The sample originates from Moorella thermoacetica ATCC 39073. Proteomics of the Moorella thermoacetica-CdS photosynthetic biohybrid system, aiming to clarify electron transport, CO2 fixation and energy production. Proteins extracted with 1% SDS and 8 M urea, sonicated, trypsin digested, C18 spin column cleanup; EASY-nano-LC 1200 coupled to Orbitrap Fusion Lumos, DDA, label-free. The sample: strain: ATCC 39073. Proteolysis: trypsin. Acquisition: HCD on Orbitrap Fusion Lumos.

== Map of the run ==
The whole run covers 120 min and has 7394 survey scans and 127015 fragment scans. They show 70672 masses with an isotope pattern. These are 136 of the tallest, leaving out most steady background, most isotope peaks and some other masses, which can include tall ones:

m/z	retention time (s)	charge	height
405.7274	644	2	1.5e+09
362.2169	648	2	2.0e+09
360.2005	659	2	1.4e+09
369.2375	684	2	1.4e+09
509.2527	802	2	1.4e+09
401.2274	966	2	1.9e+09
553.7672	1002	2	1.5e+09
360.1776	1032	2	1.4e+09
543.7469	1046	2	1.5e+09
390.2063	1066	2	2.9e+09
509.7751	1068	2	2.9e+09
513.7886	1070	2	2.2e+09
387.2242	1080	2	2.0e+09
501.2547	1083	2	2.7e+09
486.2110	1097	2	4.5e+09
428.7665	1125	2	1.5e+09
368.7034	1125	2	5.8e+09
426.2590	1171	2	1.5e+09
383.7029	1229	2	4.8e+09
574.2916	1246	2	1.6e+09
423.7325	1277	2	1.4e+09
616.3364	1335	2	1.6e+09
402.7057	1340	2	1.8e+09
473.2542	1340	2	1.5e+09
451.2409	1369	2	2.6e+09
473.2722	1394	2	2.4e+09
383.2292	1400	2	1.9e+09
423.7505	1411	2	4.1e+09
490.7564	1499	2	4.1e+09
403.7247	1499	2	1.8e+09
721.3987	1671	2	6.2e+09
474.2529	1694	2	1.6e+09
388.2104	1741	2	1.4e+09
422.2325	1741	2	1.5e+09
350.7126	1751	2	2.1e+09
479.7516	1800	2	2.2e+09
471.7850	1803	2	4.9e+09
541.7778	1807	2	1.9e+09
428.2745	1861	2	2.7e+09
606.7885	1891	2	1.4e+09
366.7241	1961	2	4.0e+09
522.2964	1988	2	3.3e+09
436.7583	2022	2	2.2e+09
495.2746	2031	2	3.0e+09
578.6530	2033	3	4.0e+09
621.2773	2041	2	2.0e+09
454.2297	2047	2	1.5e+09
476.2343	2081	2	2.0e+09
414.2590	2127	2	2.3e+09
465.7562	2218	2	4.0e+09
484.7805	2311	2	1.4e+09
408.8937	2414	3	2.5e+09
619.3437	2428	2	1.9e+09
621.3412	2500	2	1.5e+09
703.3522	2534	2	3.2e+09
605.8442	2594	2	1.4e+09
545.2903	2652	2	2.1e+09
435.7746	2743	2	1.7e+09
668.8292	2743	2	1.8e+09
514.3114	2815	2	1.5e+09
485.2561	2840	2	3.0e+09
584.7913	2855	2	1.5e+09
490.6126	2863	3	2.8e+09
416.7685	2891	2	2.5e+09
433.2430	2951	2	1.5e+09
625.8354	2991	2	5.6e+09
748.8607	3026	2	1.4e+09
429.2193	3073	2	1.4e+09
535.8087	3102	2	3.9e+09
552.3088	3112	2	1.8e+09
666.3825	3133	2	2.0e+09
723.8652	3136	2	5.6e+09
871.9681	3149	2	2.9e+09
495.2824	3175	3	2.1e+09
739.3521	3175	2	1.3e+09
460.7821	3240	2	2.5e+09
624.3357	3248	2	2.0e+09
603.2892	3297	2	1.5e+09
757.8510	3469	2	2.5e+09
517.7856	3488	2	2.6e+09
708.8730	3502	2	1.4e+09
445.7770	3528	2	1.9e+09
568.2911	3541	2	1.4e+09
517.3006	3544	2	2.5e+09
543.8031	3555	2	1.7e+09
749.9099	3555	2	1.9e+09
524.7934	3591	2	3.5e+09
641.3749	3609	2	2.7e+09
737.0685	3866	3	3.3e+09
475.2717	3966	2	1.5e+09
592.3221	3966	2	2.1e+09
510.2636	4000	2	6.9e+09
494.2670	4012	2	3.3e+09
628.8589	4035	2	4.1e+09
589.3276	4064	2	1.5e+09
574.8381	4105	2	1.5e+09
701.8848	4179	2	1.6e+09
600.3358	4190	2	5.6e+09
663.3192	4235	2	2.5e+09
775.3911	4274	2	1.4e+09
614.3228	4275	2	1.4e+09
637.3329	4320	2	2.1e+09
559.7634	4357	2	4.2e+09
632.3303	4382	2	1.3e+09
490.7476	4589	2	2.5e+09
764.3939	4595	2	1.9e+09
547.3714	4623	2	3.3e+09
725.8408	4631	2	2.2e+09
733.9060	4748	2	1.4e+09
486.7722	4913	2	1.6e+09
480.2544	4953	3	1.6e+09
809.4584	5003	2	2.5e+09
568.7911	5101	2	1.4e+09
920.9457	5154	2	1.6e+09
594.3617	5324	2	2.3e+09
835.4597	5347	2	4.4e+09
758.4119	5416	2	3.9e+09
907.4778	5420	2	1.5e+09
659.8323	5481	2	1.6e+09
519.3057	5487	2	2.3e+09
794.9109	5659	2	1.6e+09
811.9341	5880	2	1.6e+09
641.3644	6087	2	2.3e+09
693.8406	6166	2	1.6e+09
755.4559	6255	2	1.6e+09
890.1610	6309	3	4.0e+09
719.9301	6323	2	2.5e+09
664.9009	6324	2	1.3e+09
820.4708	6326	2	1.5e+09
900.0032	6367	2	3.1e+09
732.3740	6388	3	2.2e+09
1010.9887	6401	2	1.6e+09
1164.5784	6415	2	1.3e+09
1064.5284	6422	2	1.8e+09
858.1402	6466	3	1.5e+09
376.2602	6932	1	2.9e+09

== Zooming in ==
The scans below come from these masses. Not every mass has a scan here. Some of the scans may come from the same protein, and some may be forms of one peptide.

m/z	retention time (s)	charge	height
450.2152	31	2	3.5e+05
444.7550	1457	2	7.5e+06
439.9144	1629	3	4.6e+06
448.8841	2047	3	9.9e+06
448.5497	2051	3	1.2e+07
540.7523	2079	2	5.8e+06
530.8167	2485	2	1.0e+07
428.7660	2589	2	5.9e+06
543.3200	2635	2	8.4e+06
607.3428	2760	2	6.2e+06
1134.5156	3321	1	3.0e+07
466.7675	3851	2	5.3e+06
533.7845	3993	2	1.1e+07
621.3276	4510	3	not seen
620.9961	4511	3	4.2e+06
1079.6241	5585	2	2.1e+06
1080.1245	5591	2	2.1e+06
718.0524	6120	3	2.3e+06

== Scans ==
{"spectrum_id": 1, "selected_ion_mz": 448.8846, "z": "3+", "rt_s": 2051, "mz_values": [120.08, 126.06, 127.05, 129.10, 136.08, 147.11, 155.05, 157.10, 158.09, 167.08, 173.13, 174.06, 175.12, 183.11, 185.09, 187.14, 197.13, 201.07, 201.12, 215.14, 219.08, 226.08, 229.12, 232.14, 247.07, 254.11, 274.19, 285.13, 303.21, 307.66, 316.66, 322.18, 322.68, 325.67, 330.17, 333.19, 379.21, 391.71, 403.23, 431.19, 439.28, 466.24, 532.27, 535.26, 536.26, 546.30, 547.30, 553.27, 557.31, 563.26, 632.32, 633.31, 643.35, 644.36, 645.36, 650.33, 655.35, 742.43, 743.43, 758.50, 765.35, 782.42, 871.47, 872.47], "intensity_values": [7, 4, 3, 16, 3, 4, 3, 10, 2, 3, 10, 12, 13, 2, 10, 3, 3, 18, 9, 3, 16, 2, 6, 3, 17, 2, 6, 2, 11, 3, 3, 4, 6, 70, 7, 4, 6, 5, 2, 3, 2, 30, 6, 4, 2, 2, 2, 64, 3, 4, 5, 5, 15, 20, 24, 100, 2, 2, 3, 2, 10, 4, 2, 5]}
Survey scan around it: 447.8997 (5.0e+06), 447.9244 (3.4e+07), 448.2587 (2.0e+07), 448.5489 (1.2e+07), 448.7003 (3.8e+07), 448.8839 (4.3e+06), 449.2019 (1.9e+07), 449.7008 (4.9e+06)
Peak identities:
175.12	y1
274.19	y2
403.23	y3
532.27	y4
645.36	y5
782.42	y6
391.71	y6++
158.09	y1-NH3
155.05	b2-NH3
120.08	immonium F
Possible sequences: {"GNENFHLEEVR with an M+1 precursor": "probable"}

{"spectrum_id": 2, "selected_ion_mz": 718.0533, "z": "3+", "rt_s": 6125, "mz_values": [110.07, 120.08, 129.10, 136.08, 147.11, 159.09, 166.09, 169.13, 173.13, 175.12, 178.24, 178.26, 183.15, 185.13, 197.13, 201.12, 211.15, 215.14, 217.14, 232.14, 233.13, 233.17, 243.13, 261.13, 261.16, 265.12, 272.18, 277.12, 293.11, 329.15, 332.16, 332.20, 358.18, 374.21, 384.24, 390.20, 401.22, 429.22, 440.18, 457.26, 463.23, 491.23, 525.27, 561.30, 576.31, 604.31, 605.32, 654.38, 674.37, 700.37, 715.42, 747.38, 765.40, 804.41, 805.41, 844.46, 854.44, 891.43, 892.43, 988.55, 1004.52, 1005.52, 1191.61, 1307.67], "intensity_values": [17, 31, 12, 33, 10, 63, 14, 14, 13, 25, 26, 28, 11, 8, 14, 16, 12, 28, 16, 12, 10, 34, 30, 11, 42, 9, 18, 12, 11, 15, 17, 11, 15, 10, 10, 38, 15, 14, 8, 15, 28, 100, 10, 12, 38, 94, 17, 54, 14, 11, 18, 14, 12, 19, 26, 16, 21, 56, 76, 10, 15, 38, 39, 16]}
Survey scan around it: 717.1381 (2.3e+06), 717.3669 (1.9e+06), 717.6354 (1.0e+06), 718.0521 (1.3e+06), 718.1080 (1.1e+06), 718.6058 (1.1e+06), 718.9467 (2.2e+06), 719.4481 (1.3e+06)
Peak identities:
175.12	y1
715.42	y7
844.46	y8
765.40	b7
747.38	b7-H2O
110.07	immonium H
Possible sequences: {"HNLAETVLTTNLEAAVEVAR with an M+1 precursor": "uncertain"}

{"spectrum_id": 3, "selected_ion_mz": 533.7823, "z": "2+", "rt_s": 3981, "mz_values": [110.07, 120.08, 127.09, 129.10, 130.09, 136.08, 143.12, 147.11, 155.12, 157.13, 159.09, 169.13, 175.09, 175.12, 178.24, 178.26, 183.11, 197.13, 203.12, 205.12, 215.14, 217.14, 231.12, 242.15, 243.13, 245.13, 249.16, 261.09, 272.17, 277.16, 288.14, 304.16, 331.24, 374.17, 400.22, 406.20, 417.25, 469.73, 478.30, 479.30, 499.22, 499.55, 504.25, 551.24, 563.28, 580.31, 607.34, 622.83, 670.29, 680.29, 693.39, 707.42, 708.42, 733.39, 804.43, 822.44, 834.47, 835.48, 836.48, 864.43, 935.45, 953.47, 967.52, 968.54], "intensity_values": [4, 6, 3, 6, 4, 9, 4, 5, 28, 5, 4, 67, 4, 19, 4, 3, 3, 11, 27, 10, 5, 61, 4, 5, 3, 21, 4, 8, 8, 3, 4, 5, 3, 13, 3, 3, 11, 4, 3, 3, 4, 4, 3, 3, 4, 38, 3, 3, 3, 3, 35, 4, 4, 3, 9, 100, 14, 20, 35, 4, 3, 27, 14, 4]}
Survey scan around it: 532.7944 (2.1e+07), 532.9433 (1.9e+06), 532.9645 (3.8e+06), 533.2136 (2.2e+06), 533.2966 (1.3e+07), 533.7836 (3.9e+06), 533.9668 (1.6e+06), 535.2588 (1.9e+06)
Peak identities:
175.12	y1
304.16	y2
417.25	y3
580.31	y4
693.39	y5
822.44	y6
953.47	y7
245.13	b2
374.17	b3
400.22	y3-NH3
563.28	y4-NH3
804.43	y6-H2O
217.14	a2
215.14	internal EI-CO
243.13	internal EI
249.16	internal IY-CO
261.09	internal ME
277.16	internal IY
406.20	internal EIY
136.08	immonium Y
Possible sequences: {"LMEIYLER": "secure"}
Likely also present: VMGAVEFLAK, charge 2, m/z 532.80; its peaks: y1 147.11, b2 231.12, b3 288.14, y3 331.24, y4 478.30, y5 607.34, y8 834.47

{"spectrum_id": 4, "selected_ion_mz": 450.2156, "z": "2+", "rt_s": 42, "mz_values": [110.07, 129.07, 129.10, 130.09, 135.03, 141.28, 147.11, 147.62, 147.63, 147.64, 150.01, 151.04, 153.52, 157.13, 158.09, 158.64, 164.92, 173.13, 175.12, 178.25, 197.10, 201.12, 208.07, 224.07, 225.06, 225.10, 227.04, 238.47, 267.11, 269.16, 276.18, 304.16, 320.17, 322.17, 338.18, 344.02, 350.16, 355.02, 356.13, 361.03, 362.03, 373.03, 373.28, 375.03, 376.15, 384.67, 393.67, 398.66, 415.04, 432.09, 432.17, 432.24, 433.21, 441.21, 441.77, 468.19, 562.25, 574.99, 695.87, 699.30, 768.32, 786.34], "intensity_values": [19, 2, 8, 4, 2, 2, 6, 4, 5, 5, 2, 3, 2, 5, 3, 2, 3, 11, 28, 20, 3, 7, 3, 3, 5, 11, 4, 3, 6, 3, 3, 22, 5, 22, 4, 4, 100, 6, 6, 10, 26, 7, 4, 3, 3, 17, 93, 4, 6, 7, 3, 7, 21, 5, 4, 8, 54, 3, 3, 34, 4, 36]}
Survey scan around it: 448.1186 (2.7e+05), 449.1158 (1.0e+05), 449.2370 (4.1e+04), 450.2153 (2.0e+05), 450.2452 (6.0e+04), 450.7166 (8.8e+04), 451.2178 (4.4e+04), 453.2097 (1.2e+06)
Peak identities:
175.12	y1
304.16	y2
433.21	y3
562.25	y4
699.30	y5
350.16	y5++
786.34	y6
393.67	y6++
201.12	b2
338.18	b3
158.09	y1-NH3
768.32	y6-H2O
384.67	y6-H2O++
320.17	b3-H2O
173.13	a2
441.21	p-H2O++
197.10	internal SH-CO
225.10	internal SH
267.11	internal HE
110.07	immonium H
Possible sequences: {"ISHEEER": "secure"}

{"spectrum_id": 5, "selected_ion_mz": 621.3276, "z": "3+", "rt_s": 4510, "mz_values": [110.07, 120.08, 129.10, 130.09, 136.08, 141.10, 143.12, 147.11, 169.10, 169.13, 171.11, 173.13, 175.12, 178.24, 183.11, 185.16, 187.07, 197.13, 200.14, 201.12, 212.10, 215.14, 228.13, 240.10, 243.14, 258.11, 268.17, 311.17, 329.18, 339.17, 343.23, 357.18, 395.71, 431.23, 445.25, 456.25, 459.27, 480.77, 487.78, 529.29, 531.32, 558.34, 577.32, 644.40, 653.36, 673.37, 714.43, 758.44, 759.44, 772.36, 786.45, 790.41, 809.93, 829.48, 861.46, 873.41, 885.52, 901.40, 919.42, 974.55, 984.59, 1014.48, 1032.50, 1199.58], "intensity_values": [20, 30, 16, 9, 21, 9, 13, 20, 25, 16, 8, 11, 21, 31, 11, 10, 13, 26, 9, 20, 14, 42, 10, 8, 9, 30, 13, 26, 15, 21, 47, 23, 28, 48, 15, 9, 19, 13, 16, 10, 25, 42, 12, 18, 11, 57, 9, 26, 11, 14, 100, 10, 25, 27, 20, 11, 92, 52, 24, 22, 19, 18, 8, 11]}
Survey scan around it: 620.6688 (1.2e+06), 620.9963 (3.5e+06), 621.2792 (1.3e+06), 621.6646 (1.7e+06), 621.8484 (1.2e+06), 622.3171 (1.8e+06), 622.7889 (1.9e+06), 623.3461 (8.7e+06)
Peak identities:
147.11	y1
343.23	y3
531.32	y5
644.40	y6
758.44	y7
829.48	y8
809.93	y14++
243.14	b2
919.42	b7
1032.50	b8
129.10	y1-H2O
130.09	y1-NH3
772.36	b6-H2O
901.40	b7-H2O
1014.48	b8-H2O
1199.58	b10-H2O
215.14	a2
120.08	immonium F
Possible sequences: {"ELFDREEIANLSTPVK with an M+1 precursor": "secure"}

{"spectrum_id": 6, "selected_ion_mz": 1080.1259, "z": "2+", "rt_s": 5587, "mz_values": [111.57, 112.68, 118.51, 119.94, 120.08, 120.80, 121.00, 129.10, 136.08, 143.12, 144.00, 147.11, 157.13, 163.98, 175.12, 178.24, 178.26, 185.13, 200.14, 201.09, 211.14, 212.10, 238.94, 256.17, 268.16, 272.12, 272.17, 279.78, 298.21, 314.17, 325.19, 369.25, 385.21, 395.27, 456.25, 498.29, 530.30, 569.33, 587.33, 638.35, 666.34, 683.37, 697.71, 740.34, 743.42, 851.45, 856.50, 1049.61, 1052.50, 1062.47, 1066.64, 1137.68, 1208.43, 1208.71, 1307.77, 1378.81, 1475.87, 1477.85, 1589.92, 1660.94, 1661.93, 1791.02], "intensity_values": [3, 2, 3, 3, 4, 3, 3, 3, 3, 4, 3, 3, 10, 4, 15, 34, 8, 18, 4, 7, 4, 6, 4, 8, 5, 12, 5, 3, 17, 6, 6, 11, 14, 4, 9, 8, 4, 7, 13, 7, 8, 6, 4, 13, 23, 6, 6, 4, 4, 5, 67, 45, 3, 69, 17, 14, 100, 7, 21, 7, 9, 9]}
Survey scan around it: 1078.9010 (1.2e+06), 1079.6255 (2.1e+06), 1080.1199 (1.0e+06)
Peak identities:
175.12	y1
530.30	y5
587.33	y6
743.42	y8
856.50	y9
1066.64	y11
1137.68	y12
1208.71	y13
1307.77	y14
1378.81	y15
1475.87	y16
1589.92	y17
1660.94	y18
185.13	b2
298.21	b3
369.25	b4
498.29	b5
569.33	b6
683.37	b7
851.45	b9
456.25	y4-NH3
1049.61	y11-NH3
666.34	b7-NH3
157.13	a2
201.09	internal AE
211.14	internal PL
212.10	internal NP
268.16	internal PAV
272.12	internal AEA
314.17	internal LAE
385.21	internal LAEA
395.27	internal APLI
1661.93	y18 M+1
Possible sequences: {"AILAEANPAVAAPLIGVGGANLR with an M+1 precursor": "secure"}

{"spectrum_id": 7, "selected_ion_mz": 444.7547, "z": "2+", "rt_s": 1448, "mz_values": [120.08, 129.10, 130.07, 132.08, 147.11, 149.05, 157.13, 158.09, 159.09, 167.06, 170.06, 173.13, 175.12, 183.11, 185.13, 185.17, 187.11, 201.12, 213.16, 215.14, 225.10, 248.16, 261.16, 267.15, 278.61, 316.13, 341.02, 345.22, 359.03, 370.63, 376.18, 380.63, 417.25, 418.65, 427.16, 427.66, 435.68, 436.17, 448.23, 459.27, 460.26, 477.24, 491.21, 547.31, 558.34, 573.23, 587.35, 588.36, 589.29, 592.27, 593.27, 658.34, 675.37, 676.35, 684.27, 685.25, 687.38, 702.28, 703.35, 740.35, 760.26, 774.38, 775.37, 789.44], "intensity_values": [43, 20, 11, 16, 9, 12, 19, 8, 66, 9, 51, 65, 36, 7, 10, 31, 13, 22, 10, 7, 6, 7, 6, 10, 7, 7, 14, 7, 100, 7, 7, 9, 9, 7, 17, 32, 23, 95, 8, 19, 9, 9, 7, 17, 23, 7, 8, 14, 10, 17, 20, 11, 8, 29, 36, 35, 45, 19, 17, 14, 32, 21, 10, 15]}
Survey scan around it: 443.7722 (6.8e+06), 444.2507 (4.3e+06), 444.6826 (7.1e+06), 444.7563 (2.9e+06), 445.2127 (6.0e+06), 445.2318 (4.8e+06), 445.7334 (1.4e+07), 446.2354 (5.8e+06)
Peak identities:
147.11	y1
248.16	y2
547.31	y5
676.35	y6
789.44	y7
213.16	b2
129.10	y1-H2O
658.34	y6-H2O
185.17	a2
Possible sequences: {"VLEGELTK": "probable"}

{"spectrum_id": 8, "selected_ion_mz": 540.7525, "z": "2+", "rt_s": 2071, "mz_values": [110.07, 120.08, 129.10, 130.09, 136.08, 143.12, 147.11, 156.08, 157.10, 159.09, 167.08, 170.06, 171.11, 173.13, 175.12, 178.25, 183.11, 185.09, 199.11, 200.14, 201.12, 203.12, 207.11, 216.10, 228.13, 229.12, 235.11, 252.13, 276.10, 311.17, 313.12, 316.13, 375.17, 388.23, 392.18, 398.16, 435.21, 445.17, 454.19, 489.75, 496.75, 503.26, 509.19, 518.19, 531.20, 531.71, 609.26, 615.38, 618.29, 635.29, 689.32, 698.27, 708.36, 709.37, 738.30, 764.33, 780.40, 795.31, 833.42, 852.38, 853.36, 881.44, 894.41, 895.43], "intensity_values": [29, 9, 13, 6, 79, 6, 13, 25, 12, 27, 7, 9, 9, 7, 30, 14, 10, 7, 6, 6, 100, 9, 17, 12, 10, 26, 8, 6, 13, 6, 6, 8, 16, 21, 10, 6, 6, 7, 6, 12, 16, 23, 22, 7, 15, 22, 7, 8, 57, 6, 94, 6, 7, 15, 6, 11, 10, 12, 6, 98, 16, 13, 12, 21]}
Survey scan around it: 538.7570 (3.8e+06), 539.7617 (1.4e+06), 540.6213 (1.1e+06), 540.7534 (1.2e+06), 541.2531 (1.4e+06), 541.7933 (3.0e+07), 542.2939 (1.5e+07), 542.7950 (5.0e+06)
Peak identities:
175.12	y1
388.23	y3
503.26	y4
252.13	y4++
618.29	y5
689.32	y6
229.12	b2
392.18	b3
201.12	a2
207.11	internal YA-CO
235.11	internal YA
136.08	immonium Y
Possible sequences: {"DLYADDVNR": "secure"}

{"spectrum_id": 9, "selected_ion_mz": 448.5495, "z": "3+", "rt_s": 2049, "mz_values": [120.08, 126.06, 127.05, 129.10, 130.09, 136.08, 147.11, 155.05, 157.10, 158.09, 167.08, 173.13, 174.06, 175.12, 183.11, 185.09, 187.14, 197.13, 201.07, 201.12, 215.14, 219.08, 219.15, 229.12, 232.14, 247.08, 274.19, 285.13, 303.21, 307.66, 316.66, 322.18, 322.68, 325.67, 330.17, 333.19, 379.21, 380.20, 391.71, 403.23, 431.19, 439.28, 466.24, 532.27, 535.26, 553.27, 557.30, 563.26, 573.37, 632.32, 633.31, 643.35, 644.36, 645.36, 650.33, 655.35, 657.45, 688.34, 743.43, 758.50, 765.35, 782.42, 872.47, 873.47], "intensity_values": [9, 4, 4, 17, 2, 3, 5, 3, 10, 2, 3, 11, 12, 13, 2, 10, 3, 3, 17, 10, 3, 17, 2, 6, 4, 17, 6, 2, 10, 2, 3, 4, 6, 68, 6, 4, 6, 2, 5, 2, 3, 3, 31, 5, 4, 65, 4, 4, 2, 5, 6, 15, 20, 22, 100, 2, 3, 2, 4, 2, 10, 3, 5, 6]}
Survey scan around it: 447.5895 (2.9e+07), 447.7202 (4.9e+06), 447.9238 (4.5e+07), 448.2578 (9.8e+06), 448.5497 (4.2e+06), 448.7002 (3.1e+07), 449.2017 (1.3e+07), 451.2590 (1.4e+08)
Peak identities:
175.12	y1
274.19	y2
403.23	y3
532.27	y4
645.36	y5
782.42	y6
391.71	y6++
158.09	y1-NH3
155.05	b2-NH3
120.08	immonium F
Possible sequences: {"GNENFHLEEVR": "probable"}
Likely also present: MDPSSFGR, charge 2, m/z 448.70; its peaks: y2 232.14, b2 247.08, y3 379.21, y4 466.24, y5 553.27, y6 650.33, y7 765.35

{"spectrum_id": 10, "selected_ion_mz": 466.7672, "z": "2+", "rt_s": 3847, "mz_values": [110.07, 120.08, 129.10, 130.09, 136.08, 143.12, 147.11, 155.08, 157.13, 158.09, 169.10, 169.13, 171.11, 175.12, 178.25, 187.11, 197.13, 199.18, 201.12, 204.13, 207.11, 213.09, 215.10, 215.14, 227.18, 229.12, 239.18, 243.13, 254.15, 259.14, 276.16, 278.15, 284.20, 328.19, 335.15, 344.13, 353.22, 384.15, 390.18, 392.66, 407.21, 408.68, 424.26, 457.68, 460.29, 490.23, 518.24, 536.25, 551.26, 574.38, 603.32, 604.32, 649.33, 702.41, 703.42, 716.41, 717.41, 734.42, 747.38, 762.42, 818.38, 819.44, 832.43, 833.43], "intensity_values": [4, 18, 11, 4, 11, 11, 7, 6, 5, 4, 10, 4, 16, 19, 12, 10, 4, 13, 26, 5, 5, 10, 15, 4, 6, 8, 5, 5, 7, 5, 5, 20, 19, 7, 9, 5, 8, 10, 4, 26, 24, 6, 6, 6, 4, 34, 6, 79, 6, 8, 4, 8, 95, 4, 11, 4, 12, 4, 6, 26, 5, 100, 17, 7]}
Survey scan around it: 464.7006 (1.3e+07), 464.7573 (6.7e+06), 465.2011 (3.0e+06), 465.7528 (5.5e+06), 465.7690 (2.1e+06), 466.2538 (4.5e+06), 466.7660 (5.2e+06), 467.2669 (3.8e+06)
Peak identities:
175.12	y1
276.16	y2
407.21	y3
536.25	y4
649.33	y5
762.42	y6
819.44	y7
171.11	b2
284.20	b3
158.09	y1-NH3
259.14	y2-NH3
390.18	y3-NH3
518.24	y4-H2O
143.12	a2
199.18	internal LL-CO
215.14	internal LE-CO
227.18	internal LL
243.13	internal LE
Possible sequences: {"LGLLEMTR": "secure"}

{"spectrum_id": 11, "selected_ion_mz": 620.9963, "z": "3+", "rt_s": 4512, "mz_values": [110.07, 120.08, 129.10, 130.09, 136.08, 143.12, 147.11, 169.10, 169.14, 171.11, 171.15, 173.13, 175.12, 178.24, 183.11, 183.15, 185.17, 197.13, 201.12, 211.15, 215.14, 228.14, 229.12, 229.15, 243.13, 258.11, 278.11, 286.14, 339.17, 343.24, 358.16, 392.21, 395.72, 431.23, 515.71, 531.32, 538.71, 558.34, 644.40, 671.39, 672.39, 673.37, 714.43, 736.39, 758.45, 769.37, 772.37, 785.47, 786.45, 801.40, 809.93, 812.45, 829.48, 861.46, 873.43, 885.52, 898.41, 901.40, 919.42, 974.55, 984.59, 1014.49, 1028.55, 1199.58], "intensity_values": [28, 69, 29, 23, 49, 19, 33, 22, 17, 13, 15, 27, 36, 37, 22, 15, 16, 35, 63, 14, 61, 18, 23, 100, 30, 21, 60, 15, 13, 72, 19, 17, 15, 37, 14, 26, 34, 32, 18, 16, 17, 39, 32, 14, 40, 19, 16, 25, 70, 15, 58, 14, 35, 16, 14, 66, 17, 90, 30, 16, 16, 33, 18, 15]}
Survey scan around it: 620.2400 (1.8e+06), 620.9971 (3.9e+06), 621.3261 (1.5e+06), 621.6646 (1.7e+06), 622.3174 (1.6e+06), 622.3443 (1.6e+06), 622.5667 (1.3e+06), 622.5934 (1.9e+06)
Peak identities:
147.11	y1
343.24	y3
531.32	y5
644.40	y6
758.45	y7
829.48	y8
736.39	y13++
809.93	y14++
243.13	b2
919.42	b7
129.10	y1-H2O
130.09	y1-NH3
229.15	y2-NH3
812.45	y8-NH3
801.40	y14-NH3++
772.37	b6-H2O
901.40	b7-H2O
1014.49	b8-H2O
1199.58	b10-H2O
215.14	a2
169.14	internal PV-CO
173.13	internal LS-CO
183.11	internal LS-H2O
197.13	internal PV
201.12	internal LS
228.14	internal NL
286.14	internal STP
120.08	immonium F
Possible sequences: {"ELFDREEIANLSTPVK": "secure"}

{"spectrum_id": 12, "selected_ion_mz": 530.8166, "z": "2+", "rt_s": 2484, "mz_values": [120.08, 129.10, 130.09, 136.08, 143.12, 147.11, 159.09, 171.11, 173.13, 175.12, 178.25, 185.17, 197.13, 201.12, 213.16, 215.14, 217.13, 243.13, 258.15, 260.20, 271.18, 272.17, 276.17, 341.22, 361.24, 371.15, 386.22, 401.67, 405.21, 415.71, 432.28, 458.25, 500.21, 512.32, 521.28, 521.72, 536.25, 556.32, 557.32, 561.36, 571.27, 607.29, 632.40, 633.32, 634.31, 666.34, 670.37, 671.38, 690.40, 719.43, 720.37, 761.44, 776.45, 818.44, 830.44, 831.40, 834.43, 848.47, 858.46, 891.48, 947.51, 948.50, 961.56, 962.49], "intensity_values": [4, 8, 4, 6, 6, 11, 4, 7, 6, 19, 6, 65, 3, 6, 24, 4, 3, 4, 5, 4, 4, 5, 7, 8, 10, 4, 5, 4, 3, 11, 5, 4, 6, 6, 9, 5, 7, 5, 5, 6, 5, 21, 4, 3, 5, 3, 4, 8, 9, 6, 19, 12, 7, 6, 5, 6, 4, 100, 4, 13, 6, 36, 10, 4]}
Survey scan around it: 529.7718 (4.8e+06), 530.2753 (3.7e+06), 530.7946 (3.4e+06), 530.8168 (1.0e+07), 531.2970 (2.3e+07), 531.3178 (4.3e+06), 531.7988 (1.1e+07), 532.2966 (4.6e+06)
Peak identities:
147.11	y1
260.20	y2
361.24	y3
561.36	y5
690.40	y6
761.44	y7
848.47	y8
961.56	y9
213.16	b2
129.10	y1-H2O
130.09	y1-NH3
185.17	a2
173.13	internal LS-CO
197.13	internal TL-H2O
201.12	internal LS
215.14	internal TL
Possible sequences: {"VLSAETVTLK": "secure"}
Likely also present: IVQIAMETR, charge 2, m/z 530.79; its peaks: y1 175.12, y2 276.17, b3 341.22, y3 405.21, y4 536.25, y5 607.29, y6 720.37

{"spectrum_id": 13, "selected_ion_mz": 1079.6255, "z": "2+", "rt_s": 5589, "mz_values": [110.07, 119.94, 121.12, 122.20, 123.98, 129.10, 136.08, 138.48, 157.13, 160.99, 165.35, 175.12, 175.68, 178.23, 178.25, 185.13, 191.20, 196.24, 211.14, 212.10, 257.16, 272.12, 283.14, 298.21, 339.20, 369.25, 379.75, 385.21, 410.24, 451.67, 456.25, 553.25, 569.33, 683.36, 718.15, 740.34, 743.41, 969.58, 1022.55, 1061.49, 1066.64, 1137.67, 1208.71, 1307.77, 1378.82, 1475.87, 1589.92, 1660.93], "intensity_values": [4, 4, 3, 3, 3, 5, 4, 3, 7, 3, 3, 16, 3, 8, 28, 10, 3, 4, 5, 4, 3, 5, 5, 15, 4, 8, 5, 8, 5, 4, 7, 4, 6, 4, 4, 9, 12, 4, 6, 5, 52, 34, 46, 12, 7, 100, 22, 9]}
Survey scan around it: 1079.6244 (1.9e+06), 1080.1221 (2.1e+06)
Peak identities:
175.12	y1
743.41	y8
969.58	y10
1066.64	y11
1137.67	y12
1208.71	y13
1307.77	y14
1378.82	y15
1475.87	y16
1589.92	y17
1660.93	y18
185.13	b2
298.21	b3
369.25	b4
569.33	b6
683.36	b7
157.13	a2
211.14	internal PL
212.10	internal NP
272.12	internal AEA
283.14	internal ANP
339.20	internal PAVA
385.21	internal LAEA
410.24	internal PAVAA
Possible sequences: {"AILAEANPAVAAPLIGVGGANLR": "secure"}

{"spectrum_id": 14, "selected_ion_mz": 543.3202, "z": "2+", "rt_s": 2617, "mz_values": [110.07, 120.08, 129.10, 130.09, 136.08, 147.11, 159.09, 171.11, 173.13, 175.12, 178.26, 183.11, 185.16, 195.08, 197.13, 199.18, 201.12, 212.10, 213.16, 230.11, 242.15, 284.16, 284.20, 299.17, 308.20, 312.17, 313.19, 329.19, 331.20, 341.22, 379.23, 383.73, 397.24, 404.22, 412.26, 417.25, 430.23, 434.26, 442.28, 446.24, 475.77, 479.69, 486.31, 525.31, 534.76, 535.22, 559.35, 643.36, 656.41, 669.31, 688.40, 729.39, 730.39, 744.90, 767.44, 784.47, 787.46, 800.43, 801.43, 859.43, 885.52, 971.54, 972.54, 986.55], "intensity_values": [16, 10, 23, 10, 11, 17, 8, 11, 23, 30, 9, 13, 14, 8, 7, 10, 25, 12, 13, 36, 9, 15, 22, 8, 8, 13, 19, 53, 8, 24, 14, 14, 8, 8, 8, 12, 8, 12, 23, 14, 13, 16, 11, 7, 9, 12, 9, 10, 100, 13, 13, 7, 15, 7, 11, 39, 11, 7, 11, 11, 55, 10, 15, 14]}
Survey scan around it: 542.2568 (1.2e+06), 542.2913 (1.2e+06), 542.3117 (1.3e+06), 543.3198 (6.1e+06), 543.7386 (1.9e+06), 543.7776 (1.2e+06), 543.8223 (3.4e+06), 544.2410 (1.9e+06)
Peak identities:
175.12	y1
329.19	y3
442.28	y4
656.41	y6
784.47	y7
885.52	y8
201.12	b2
430.23	b4
312.17	y3-NH3
767.44	y7-NH3
383.73	y7-H2O++
434.26	y8-H2O++
183.11	b2-H2O
284.16	b3-H2O
525.31	b5-H2O
173.13	a2
212.10	internal TQ-H2O
230.11	internal TQ
242.15	internal QI
Possible sequences: {"VTTQITLPGR": "secure"}

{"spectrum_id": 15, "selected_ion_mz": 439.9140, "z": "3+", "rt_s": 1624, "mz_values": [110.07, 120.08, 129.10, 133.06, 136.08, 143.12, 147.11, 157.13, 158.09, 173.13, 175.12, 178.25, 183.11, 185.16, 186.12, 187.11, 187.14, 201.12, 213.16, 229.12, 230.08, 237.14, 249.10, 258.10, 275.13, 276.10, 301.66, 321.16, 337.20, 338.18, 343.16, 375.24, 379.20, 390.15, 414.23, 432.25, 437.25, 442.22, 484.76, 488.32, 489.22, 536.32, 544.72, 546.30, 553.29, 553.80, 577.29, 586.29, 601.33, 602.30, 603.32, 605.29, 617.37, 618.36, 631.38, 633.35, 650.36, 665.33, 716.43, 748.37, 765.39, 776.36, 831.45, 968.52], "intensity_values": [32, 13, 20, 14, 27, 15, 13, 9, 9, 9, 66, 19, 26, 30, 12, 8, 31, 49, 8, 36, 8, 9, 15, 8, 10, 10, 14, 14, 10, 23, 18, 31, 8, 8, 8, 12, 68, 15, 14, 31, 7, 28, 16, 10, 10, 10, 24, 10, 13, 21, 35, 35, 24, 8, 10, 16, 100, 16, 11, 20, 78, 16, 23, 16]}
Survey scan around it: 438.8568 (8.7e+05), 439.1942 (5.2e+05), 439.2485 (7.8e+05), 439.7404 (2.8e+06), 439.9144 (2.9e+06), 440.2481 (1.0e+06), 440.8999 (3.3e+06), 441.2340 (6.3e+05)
Peak identities:
175.12	y1
375.24	y3
488.32	y4
617.37	y5
716.43	y6
831.45	y7
968.52	y8
484.76	y8++
553.29	y9++
213.16	b2
602.30	b5
301.66	b5++
158.09	y1-NH3
185.16	a2
390.15	internal HHD
489.22	internal VHHD
110.07	immonium H
553.80	y9++ M+1
Possible sequences: {"LVHHDVELSLR": "secure"}
Likely also present: LDNVVYR, charge 2, m/z 439.74; its peaks: b2 229.12, y2 338.18, b3 343.16, y3 437.25, y4 536.32, y5 650.36, y6 765.39

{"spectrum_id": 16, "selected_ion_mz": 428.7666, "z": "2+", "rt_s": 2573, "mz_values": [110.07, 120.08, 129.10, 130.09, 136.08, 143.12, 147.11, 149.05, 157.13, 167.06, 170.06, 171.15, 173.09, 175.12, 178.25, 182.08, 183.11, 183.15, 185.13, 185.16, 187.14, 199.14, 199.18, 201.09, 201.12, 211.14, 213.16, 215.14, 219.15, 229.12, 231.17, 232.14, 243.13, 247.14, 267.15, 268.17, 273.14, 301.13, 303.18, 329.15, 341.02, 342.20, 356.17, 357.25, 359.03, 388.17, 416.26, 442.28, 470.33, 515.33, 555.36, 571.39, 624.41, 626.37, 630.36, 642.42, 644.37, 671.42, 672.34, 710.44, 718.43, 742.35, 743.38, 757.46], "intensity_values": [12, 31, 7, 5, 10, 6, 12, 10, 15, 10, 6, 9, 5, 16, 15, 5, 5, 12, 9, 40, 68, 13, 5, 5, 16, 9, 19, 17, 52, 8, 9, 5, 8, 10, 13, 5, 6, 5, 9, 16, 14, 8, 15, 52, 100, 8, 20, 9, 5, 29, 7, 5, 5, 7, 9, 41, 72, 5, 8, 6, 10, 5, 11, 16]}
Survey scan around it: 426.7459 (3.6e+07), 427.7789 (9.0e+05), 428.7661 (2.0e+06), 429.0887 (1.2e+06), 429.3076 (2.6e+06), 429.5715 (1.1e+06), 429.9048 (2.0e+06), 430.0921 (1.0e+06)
Peak identities:
175.12	y1
232.14	y2
303.18	y3
416.26	y4
515.33	y5
644.37	y6
757.46	y7
213.16	b2
342.20	b3
626.37	y6-H2O
185.16	a2
Possible sequences: {"VLEVLAGR": "secure"}

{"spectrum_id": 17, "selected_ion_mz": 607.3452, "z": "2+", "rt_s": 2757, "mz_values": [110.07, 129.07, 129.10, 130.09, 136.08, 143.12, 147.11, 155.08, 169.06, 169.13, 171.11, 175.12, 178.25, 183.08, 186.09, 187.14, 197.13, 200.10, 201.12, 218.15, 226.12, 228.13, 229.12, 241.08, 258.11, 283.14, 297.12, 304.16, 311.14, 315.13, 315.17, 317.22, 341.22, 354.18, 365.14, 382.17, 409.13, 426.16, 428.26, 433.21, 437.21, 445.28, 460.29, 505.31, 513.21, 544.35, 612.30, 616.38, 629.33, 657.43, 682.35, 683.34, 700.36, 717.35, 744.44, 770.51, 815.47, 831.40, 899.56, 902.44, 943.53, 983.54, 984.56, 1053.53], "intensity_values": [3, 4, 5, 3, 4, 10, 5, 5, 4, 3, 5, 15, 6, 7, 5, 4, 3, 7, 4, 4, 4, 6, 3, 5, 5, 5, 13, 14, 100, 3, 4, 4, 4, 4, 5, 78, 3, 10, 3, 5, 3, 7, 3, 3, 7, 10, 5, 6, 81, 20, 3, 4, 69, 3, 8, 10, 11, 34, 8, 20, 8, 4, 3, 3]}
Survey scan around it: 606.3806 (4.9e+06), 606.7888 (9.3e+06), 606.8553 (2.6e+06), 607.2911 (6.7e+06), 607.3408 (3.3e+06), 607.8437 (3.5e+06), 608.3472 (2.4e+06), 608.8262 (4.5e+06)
Peak identities:
147.11	y1
218.15	y2
317.22	y3
445.28	y4
544.35	y5
657.43	y6
770.51	y7
899.56	y8
315.13	b3
129.10	y1-H2O
130.09	y1-NH3
201.12	y2-NH3
505.31	y9-H2O++
169.06	b2-H2O
297.12	b3-H2O
426.16	b4-H2O
Possible sequences: {"EGQEILVQVAK": "secure"}

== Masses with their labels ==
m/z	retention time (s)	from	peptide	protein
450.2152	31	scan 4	ISHEEER	Ribonuclease G (Q2RL03)
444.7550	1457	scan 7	VLEGELTK	Ribonuclease G (Q2RL03)
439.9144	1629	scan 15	LVHHDVELSLR	Ribonuclease G (Q2RL03)
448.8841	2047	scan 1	GNENFHLEEVR with an M+1 precursor	Ribonuclease G (Q2RL03)
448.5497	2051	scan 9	GNENFHLEEVR	Ribonuclease G (Q2RL03)
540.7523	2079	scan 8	DLYADDVNR	Ribonuclease G (Q2RL03)
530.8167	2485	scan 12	VLSAETVTLK	Ribonuclease G (Q2RL03)
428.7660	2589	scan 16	VLEVLAGR	Ribonuclease G (Q2RL03)
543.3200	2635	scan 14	VTTQITLPGR	Ribonuclease G (Q2RL03)
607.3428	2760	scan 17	EGQEILVQVAK	Ribonuclease G (Q2RL03)
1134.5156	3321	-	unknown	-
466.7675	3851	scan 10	LGLLEMTR	Ribonuclease G (Q2RL03)
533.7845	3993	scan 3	LMEIYLER	Ribonuclease G (Q2RL03)
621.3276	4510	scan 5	ELFDREEIANLSTPVK with an M+1 precursor	Ribonuclease G (Q2RL03)
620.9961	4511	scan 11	ELFDREEIANLSTPVK	Ribonuclease G (Q2RL03)
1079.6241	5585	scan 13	AILAEANPAVAAPLIGVGGANLR	Ribonuclease G (Q2RL03)
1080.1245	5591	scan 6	AILAEANPAVAAPLIGVGGANLR with an M+1 precursor	Ribonuclease G (Q2RL03)
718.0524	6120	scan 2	HNLAETVLTTNLEAAVEVAR with an M+1 precursor (uncertain)	Ribonuclease G (Q2RL03), if the peptide is right

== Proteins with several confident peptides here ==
- Scans 1, 3, 4, 5, 6, 7, 8, 9, 10, 11, 12, 13, 14, 15, 16 and 17: 13 peptides of Ribonuclease G (Moth_0556, Q2RL03). These scans cover residues 24-31, 97-107, 117-126, 143-149, 206-216, 220-228, 240-247, 360-367, 380-387, 411-420, 436-458, 472-482 and 485-500 of its 562 residues. Scan 2 may belong here too.